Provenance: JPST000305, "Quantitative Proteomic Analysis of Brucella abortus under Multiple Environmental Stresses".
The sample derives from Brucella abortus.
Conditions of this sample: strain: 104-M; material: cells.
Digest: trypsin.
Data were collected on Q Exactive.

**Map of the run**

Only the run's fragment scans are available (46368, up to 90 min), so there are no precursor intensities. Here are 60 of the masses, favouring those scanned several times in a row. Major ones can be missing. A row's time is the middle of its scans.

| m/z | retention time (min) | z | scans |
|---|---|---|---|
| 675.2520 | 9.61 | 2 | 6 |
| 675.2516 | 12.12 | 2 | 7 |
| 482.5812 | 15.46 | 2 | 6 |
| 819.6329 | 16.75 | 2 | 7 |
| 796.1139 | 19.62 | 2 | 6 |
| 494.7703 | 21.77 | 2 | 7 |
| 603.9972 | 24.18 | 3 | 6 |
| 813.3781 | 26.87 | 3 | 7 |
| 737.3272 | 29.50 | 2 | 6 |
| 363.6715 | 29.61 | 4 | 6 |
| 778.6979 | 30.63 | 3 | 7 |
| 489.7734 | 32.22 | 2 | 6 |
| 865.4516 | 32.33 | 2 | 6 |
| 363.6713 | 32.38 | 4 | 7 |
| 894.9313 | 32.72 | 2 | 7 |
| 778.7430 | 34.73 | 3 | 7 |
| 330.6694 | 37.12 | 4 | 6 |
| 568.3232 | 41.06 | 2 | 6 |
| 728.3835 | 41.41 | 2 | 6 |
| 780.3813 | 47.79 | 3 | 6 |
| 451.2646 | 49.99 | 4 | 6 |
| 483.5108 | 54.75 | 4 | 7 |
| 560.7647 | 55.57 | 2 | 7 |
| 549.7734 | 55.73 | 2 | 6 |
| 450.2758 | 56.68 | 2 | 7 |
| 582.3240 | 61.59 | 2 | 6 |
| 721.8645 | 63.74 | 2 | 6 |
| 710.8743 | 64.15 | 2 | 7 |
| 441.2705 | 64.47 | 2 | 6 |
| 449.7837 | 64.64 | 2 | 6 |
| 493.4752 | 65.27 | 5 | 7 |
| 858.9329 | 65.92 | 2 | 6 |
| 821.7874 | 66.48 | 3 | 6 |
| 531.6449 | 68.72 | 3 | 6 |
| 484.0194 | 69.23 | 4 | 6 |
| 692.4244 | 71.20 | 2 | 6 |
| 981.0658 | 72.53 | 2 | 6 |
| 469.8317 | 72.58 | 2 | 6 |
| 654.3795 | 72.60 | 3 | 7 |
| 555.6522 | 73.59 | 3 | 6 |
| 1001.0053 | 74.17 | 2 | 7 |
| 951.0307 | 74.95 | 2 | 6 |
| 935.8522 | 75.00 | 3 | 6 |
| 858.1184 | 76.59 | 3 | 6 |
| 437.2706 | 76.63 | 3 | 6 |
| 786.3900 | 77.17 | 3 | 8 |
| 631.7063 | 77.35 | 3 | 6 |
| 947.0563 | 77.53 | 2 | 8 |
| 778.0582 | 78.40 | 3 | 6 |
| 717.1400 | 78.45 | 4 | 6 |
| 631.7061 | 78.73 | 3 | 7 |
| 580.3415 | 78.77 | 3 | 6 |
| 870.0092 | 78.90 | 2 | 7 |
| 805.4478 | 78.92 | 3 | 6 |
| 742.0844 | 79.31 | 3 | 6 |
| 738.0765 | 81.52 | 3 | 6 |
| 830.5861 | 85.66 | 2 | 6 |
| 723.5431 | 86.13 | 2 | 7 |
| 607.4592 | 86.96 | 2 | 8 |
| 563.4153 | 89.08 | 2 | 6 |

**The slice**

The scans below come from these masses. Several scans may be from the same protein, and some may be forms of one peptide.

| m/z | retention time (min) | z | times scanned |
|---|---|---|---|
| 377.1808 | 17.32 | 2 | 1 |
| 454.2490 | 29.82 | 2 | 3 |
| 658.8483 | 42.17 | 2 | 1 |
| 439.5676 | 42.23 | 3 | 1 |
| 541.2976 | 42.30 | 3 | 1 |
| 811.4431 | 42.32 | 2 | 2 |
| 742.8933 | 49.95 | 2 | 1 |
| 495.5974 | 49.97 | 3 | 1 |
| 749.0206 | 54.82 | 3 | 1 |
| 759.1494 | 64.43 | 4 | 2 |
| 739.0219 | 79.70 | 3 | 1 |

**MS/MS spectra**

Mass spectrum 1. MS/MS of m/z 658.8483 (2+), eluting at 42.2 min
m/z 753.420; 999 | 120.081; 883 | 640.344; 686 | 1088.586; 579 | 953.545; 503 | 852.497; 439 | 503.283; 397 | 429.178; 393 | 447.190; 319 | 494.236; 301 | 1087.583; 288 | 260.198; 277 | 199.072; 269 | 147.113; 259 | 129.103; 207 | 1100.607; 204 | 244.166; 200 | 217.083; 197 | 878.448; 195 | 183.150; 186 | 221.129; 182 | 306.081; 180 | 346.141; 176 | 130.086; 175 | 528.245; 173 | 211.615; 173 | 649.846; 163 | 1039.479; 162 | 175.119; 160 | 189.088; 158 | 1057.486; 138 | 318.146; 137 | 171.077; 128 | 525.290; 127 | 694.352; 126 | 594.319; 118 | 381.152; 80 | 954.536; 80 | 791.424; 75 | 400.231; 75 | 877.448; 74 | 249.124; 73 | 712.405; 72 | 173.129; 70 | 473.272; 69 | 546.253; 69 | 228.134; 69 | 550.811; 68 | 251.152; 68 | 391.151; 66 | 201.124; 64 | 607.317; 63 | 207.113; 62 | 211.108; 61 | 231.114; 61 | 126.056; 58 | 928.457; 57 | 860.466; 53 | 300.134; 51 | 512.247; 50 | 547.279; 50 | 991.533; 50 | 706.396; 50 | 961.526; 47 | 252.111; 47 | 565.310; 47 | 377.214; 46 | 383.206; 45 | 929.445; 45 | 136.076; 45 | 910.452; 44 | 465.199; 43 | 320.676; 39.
Match: ESFTVLHNELK [0.99]
Protein: Threonine synthase (thrC, Q57EN7)
Ion assignments: 147.113 y1; 260.198 y2; 503.283 y4; 640.344 y5; 320.676 y5^2; 753.420 y6; 377.214 y6^2; 852.497 y7; 953.545 y8; 1100.607 y9; 550.811 y9^2; 594.319 y10^2; 217.083 b2; 465.199 b4; 928.457 b8; 1057.486 b9; 129.103 y1-H2O; 130.086 y1-NH3; 199.072 b2-H2O; 346.141 b3-H2O; 447.190 b4-H2O; 546.253 b5-H2O; 910.452 b8-H2O; 1039.479 b9-H2O; 189.088 a2; 649.846 p-H2O^2; 173.129 int. TV-CO; 201.124 int. TV; 221.129 int. FT-CO; 231.114 int. FT-H2O; 249.124 int. FT; 251.152 int. LH; 252.111 int. HN; 381.152 int. HNE; 494.236 int. LHNE; 120.081 immonium F

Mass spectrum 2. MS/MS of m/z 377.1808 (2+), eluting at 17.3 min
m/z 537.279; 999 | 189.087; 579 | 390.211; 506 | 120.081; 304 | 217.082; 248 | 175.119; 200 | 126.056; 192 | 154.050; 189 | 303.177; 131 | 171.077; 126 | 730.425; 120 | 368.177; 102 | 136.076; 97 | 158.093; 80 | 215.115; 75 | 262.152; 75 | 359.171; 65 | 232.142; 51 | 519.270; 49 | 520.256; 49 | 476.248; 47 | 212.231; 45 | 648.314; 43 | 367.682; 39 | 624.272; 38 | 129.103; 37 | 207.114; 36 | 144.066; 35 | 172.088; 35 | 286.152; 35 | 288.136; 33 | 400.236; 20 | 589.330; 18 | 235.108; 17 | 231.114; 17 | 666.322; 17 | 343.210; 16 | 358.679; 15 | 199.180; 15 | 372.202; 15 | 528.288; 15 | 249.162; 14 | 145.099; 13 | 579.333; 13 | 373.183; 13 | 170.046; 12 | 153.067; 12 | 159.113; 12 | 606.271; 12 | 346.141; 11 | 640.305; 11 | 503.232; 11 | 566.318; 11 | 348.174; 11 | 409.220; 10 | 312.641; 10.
Match: SEFSAGR [0.99]
Protein: Threonine synthase (thrC, Q57EN7)
Ion assignments: 175.119 y1; 232.142 y2; 303.177 y3; 390.211 y4; 537.279 y5; 666.322 y6; 217.082 b2; 158.093 y1-NH3; 215.115 y2-NH3; 286.152 y3-NH3; 372.202 y4-H2O; 373.183 y4-NH3; 519.270 y5-H2O; 520.256 y5-NH3; 648.314 y6-H2O; 346.141 b3-H2O; 189.087 a2; 368.177 p-H2O^2; 207.114 int. FS-CO; 235.108 int. FS; 120.081 immonium F

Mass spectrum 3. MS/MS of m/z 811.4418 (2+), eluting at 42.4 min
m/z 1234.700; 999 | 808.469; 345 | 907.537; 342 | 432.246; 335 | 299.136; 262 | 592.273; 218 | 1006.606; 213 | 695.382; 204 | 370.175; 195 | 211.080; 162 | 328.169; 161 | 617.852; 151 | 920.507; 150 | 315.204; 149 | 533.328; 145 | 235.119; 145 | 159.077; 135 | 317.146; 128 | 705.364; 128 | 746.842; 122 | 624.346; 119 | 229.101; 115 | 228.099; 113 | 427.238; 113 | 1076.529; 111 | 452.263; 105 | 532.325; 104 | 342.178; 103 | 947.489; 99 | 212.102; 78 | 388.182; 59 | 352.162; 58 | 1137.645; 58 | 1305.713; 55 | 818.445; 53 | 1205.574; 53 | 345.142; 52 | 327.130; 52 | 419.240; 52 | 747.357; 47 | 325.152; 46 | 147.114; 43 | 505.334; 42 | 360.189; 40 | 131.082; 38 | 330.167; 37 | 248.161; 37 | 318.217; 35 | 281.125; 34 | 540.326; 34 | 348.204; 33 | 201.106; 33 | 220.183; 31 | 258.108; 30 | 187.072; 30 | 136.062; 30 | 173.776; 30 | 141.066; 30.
Match: ASGTAPMVVLATAHPAK [0.99]
Protein: Threonine synthase (thrC, Q57EN7)
Ion assignments: 147.114 y1; 315.204 y3; 452.263 y4; 624.346 y6; 695.382 y7; 808.469 y8; 907.537 y9; 1006.606 y10; 1137.645 y11; 1234.700 y12; 617.852 y12^2; 159.077 b2; 317.146 b4; 388.182 b5; 141.066 b2-H2O; 299.136 b4-H2O; 370.175 b5-H2O; 131.082 a2; 360.189 a5; 201.106 int. PM-CO; 229.101 int. PM; 235.119 int. HP; 328.169 int. PMV; 427.238 int. PMVV; 540.326 int. PMVVL

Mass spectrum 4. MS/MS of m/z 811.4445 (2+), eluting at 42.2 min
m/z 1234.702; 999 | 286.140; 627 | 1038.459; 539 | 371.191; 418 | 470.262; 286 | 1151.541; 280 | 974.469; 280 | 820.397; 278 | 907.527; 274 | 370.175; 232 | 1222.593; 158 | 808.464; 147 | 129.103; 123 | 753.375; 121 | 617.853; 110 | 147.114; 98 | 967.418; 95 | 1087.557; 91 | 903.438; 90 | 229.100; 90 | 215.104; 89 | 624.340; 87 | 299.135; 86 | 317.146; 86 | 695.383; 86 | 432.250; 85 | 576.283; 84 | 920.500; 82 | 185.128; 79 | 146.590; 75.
Same precursor as scan 3 and at about the same time. The peaks in common include that scan's b4, y1, y6, y7, y8, y9, y12 and y12^2.
Match: ASGTAPMVVLATAHPAK [0.90]
Protein: Threonine synthase (thrC, Q57EN7)
Ion assignments: 147.114 y1; 624.340 y6; 695.383 y7; 808.464 y8; 907.527 y9; 1234.702 y12; 617.853 y12^2; 317.146 b4; 129.103 y1-H2O; 299.135 b4-H2O; 370.175 b5-H2O
Further peaks fit a co-eluting peptide: VDALAIAM(+15.99)GTSHGAYK/2 at m/z 810.91, with 215.104 b2; 286.140 b3; 470.262 b5; 820.397 y8; 1222.593 y12

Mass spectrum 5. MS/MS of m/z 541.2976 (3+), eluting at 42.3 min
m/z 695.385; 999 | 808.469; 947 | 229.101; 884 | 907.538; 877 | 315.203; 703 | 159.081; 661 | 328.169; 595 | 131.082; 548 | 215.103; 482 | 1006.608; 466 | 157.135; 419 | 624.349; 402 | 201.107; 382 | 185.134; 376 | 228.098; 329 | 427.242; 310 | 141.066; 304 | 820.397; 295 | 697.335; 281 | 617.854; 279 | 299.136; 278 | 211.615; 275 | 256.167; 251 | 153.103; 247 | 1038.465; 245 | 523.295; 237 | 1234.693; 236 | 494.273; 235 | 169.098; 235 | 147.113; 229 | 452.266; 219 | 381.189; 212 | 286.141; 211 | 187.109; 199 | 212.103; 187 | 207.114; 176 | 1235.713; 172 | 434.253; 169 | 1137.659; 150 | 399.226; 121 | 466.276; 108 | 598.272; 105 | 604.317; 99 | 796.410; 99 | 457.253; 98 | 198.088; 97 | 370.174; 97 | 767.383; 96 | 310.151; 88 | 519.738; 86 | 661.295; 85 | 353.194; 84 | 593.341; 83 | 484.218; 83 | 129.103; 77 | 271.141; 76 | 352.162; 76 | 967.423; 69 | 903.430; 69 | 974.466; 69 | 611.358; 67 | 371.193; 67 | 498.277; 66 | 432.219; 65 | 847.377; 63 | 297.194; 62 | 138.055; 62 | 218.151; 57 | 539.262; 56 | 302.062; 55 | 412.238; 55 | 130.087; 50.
The same neutral mass as scan 3, in a different charge state and at about the same time. The peaks in common include scan 3's y6, y7, y8, y9, y10, y11, y12 and y12^2.
Match: ASGTAPMVVLATAHPAK [0.99]
Protein: Threonine synthase (thrC, Q57EN7)
Ion assignments: 147.113 y1; 218.151 y2; 315.203 y3; 452.266 y4; 523.295 y5; 624.349 y6; 695.385 y7; 808.469 y8; 907.538 y9; 1006.608 y10; 1137.659 y11; 1234.693 y12; 617.854 y12^2; 129.103 y1-H2O; 130.087 y1-NH3; 297.194 y3-H2O; 434.253 y4-H2O; 141.066 b2-H2O; 198.088 b3-H2O; 299.136 b4-H2O; 370.174 b5-H2O; 598.272 b7-H2O; 697.335 b8-H2O; 796.410 b9-H2O; 131.082 a2; 169.098 int. AP; 201.107 int. PM-CO; 229.101 int. PM; 310.151 int. TAH; 328.169 int. PMV; 381.189 int. ATAH; 427.242 int. PMVV; 611.358 int. PMVVLA

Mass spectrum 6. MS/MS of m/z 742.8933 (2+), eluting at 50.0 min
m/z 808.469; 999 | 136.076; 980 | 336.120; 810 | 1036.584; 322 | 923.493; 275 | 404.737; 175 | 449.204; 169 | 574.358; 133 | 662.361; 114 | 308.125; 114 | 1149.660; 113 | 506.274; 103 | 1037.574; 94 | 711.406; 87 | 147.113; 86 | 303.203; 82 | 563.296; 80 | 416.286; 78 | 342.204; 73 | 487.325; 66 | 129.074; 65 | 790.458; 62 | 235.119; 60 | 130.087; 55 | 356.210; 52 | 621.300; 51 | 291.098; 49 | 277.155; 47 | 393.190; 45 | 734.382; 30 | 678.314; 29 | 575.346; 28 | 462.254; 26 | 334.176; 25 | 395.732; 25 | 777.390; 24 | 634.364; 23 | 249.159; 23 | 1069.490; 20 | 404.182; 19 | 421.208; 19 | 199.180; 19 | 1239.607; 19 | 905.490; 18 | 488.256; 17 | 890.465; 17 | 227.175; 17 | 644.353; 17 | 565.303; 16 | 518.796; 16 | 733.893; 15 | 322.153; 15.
Match: DGYLLDPHSAIGVK [0.99]
Protein: Threonine synthase (thrC, Q57EN7)
Ion assignments: 147.113 y1; 303.203 y3; 416.286 y4; 487.325 y5; 574.358 y6; 711.406 y7; 356.210 y7^2; 808.469 y8; 404.737 y8^2; 923.493 y9; 462.254 y9^2; 1036.584 y10; 518.796 y10^2; 1149.660 y11; 575.346 y11^2; 336.120 b3; 449.204 b4; 1069.490 b10; 1239.607 b12; 130.087 y1-NH3; 790.458 y8-H2O; 395.732 y8-H2O^2; 905.490 y9-H2O; 308.125 a3; 421.208 a4; 733.893 p-H2O^2; 734.382 p-NH3^2; 199.180 int. LL-CO; 227.175 int. LL; 235.119 int. PH; 249.159 int. YL-CO; 277.155 int. YL; 322.153 int. PHS; 334.176 int. GYL; 342.204 int. LLD; 393.190 int. PHSA; 506.274 int. PHSAI; 563.296 int. PHSAIG; 136.076 immonium Y

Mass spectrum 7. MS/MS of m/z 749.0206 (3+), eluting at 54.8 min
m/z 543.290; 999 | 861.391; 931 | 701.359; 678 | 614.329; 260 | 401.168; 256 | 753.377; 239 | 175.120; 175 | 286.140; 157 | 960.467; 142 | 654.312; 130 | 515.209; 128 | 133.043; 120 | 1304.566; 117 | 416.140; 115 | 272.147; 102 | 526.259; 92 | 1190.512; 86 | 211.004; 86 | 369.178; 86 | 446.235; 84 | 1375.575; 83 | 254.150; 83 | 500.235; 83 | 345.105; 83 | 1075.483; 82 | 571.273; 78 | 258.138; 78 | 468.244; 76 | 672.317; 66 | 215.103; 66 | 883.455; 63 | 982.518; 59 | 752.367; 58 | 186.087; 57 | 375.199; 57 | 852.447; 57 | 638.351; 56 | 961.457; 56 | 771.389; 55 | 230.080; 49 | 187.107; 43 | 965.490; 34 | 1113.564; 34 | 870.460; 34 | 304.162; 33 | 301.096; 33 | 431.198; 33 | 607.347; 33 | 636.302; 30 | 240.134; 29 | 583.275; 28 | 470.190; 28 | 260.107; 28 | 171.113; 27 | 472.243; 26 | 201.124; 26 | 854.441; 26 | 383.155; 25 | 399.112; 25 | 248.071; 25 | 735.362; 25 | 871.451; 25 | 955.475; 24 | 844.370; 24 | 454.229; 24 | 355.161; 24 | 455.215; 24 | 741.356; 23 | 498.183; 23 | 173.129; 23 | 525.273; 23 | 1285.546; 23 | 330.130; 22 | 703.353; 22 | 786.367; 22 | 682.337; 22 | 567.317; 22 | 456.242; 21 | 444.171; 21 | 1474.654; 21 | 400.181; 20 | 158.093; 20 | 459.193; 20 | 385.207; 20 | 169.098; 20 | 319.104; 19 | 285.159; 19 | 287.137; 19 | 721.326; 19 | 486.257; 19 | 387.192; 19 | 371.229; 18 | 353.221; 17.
Match: no reliable match

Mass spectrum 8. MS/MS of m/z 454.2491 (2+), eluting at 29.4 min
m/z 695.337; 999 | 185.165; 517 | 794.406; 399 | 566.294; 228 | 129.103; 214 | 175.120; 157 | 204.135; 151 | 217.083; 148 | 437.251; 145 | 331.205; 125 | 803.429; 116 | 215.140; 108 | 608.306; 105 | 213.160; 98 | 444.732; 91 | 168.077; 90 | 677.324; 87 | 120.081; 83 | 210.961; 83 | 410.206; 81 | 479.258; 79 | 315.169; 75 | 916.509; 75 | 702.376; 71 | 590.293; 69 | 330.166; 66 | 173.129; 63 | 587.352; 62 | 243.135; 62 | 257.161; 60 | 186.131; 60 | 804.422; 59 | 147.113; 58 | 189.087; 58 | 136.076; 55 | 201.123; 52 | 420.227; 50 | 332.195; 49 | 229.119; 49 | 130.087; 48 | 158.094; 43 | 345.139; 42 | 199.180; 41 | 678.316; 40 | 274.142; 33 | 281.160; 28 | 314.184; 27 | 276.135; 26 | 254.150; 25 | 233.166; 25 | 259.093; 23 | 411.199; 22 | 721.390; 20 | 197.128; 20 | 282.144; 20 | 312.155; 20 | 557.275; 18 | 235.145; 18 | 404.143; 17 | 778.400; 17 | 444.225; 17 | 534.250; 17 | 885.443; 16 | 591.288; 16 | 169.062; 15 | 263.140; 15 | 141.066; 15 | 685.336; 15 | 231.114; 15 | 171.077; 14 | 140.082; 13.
Match: IVEEYVR [0.99]
Protein: Threonine synthase (thrC, Q57EN7)
Ion assignments: 175.120 y1; 437.251 y3; 566.294 y4; 695.337 y5; 794.406 y6; 213.160 b2; 158.094 y1-NH3; 257.161 y2-NH3; 420.227 y3-NH3; 677.324 y5-H2O; 678.316 y5-NH3; 185.165 a2; 229.119 int. VE; 235.145 int. YV-CO; 259.093 int. EE; 263.140 int. YV; 136.076 immonium Y
Further peaks fit a co-eluting peptide: ISEILTDGAKPSK/3 at m/z 453.59, with 147.113 y1; 201.123 b2; 330.166 b3; 587.352 y6; 702.376 y7; 803.429 y8; 916.509 y9

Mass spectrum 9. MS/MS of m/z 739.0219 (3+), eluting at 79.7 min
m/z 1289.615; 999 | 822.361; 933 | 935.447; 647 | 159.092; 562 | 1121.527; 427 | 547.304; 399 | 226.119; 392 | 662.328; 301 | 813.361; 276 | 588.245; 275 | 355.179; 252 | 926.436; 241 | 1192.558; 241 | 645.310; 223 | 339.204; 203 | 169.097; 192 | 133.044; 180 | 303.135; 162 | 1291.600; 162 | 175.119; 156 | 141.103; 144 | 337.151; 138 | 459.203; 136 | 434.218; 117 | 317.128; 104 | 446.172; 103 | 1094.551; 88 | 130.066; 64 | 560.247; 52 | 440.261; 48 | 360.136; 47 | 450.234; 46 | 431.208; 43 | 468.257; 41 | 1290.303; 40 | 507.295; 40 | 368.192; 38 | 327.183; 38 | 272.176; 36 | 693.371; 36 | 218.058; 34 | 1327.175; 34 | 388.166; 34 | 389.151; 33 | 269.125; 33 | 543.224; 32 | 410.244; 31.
Match: AAC(+57.02)GVEPQLPAWLC(+57.02)DLMQR [0.99]
Protein: Threonine synthase (thrC, Q57EN7)
Ion assignments: 175.119 y1; 434.218 y3; 547.304 y4; 662.328 y5; 822.361 y6; 935.447 y7; 1121.527 y8; 1192.558 y9; 1289.615 y10; 645.310 y10^2; 360.136 b4; 459.203 b5; 588.245 b6; 813.361 b8; 926.436 b9; 431.208 a5; 560.247 a6; 141.103 int. PA-CO; 169.097 int. PA; 218.058 int. C(+57.02)G; 226.119 int. PQ; 317.128 int. C(+57.02)GV; 339.204 int. PQL; 355.179 int. PAW; 388.166 int. AC(+57.02)GV; 389.151 int. LC(+57.02)D; 410.244 int. QLPA; 446.172 int. C(+57.02)GVE; 507.295 int. PQLPA; 693.371 int. PQLPAW; 133.044 immonium C(cam); 159.092 immonium W

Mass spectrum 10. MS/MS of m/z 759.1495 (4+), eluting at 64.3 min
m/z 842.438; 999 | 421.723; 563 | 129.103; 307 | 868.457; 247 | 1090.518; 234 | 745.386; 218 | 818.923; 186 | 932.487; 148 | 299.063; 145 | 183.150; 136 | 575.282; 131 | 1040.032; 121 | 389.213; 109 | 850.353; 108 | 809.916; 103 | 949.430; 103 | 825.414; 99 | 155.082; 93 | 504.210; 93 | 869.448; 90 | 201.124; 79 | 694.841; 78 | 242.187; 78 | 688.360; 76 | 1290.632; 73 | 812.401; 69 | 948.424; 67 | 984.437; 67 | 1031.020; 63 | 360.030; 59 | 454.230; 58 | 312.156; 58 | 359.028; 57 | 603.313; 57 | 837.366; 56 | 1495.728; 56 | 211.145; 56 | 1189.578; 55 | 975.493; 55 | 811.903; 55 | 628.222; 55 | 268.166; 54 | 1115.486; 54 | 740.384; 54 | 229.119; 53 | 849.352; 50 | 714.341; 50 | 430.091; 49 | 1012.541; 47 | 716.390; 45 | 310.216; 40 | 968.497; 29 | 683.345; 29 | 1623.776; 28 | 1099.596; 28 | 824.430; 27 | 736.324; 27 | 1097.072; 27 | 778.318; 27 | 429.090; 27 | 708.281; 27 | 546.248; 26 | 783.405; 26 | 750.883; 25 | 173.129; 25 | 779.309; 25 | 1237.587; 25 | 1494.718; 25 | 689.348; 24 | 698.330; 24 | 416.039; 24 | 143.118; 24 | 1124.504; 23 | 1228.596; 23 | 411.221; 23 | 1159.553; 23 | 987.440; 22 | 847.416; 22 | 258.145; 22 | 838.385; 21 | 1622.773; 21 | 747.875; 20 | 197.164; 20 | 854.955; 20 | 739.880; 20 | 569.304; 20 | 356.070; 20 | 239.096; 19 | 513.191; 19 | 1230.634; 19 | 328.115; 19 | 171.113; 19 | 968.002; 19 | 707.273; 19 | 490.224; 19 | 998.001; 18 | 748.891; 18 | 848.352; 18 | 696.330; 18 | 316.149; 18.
Match: VLQGLEIELQSQLSM(+15.99)KASLENSLEETK [0.60]
Protein: Keratin, type I cytoskeletal 16 (KRT16, P08779, Homo sapiens) (or a close relative), a common contaminant, if the peptide is right
Ion assignments: 949.430 y8; 575.282 y10^2; 1495.728 y13; 129.103 y1-H2O; 688.360 y6-H2O; 689.348 y6-NH3
Further peaks fit a co-eluting peptide: DITVDMQILEEGR/2 at m/z 759.88, with 229.119 b2; 490.224 y4; 603.313 y5; 716.390 y6; 975.493 y8; 1090.518 y9; 1290.632 y11

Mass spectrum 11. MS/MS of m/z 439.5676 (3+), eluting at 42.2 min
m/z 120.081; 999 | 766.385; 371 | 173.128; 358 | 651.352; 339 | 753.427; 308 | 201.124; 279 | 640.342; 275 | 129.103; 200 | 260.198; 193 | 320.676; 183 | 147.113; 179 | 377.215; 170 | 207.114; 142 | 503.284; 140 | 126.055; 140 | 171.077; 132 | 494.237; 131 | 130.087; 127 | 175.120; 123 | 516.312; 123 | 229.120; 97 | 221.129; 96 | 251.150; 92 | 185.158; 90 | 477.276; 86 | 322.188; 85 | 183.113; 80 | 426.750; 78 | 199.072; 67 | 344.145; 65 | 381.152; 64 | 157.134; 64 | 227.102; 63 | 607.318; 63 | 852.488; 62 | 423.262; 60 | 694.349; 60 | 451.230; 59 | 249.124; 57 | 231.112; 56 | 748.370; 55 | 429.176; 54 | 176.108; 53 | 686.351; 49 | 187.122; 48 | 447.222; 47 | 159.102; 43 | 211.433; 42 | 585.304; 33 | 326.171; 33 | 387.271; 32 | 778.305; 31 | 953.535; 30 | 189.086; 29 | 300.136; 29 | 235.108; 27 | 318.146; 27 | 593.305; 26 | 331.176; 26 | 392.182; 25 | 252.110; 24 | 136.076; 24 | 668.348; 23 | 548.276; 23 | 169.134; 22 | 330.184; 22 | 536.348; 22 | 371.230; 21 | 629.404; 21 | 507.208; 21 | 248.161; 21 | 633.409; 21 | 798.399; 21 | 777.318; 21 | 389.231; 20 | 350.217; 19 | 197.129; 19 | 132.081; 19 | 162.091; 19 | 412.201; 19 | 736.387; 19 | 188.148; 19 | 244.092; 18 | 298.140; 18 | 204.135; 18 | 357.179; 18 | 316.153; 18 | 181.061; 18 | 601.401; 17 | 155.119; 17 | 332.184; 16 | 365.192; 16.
The same neutral mass as scan 1, in a different charge state and at about the same time. Recurring here: scan 1's y2, y4, y5, y5^2, y6, y6^2, y7 and y8.
Match: ESFTVLHNELK [0.99]
Protein: Threonine synthase (thrC, Q57EN7)
Ion assignments: 147.113 y1; 260.198 y2; 503.284 y4; 640.342 y5; 320.676 y5^2; 753.427 y6; 377.215 y6^2; 852.488 y7; 426.750 y7^2; 953.535 y8; 477.276 y8^2; 129.103 y1-H2O; 130.087 y1-NH3; 371.230 y3-H2O; 199.072 b2-H2O; 189.086 a2; 350.217 int. VLH; 357.179 int. NEL; 365.192 int. LHN; 381.152 int. HNE; 494.237 int. LHNE; 120.081 immonium F

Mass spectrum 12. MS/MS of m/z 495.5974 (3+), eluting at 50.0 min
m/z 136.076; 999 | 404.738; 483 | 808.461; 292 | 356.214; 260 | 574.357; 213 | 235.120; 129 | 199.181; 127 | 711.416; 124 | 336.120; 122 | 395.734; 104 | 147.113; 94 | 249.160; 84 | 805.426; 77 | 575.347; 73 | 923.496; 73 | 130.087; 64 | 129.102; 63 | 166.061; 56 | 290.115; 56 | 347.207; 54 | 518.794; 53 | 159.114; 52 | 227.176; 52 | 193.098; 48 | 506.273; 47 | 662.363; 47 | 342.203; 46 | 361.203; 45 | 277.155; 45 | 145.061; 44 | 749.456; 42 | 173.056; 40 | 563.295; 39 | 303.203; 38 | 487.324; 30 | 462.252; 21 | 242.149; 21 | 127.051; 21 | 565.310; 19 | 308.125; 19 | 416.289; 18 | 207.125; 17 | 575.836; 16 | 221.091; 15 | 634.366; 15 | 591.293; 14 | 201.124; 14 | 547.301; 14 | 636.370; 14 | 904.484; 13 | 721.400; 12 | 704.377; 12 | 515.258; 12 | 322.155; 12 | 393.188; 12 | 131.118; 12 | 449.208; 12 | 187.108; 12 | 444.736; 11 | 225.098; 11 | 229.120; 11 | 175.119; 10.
The same neutral mass as scan 6, at another charge and at about the same time. The peaks in common include scan 6's y6, y7, y7^2, y8, y8^2, y9, y9^2 and y10^2.
Match: DGYLLDPHSAIGVK [0.99]
Protein: Threonine synthase (thrC, Q57EN7)
Ion assignments: 147.113 y1; 303.203 y3; 416.289 y4; 487.324 y5; 574.357 y6; 711.416 y7; 356.214 y7^2; 808.461 y8; 404.738 y8^2; 923.496 y9; 462.252 y9^2; 518.794 y10^2; 173.056 b2; 336.120 b3; 449.208 b4; 129.102 y1-H2O; 130.087 y1-NH3; 347.207 y7-H2O^2; 395.734 y8-H2O^2; 145.061 a2; 308.125 a3; 193.098 int. GY-CO; 199.181 int. LL-CO; 201.124 int. LD-CO; 207.125 int. PH-CO; 221.091 int. GY; 225.098 int. HS; 227.176 int. LL; 229.120 int. LD; 235.120 int. PH; 242.149 int. AIG; 249.160 int. YL-CO; 277.155 int. YL; 342.203 int. LLD; 393.188 int. PHSA; 506.273 int. PHSAI; 563.295 int. PHSAIG; 136.076 immonium Y

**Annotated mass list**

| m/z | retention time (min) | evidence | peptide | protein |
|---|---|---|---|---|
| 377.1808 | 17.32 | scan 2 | SEFSAGR | thrC |
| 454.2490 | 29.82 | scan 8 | IVEEYVR | thrC |
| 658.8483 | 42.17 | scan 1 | ESFTVLHNELK | thrC |
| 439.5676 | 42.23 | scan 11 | ESFTVLHNELK | thrC |
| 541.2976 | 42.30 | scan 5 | ASGTAPMVVLATAHPAK | thrC |
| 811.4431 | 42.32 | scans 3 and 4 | ASGTAPMVVLATAHPAK | thrC |
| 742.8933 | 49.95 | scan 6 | DGYLLDPHSAIGVK | thrC |
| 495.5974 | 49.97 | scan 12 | DGYLLDPHSAIGVK | thrC |
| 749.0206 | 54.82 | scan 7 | no label | - |
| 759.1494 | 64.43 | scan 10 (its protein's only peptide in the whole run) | VLQGLEIELQSQLSM(+15.99)KASLENSLEETK (uncertain) | KRT16 of Homo sapiens (or a close relative), a contaminant, if the peptide is right (rests on one peptide) |
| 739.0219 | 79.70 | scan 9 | AAC(+57.02)GVEPQLPAWLC(+57.02)DLMQR | thrC |

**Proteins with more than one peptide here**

- Scans 1, 2, 3, 4, 5, 6, 8, 9, 11 and 12: 6 peptides of Threonine synthase (thrC, Q57EN7). These scans cover residues 356-362, 379-392, 398-414, 421-439 and 441-458 of its 463 residues.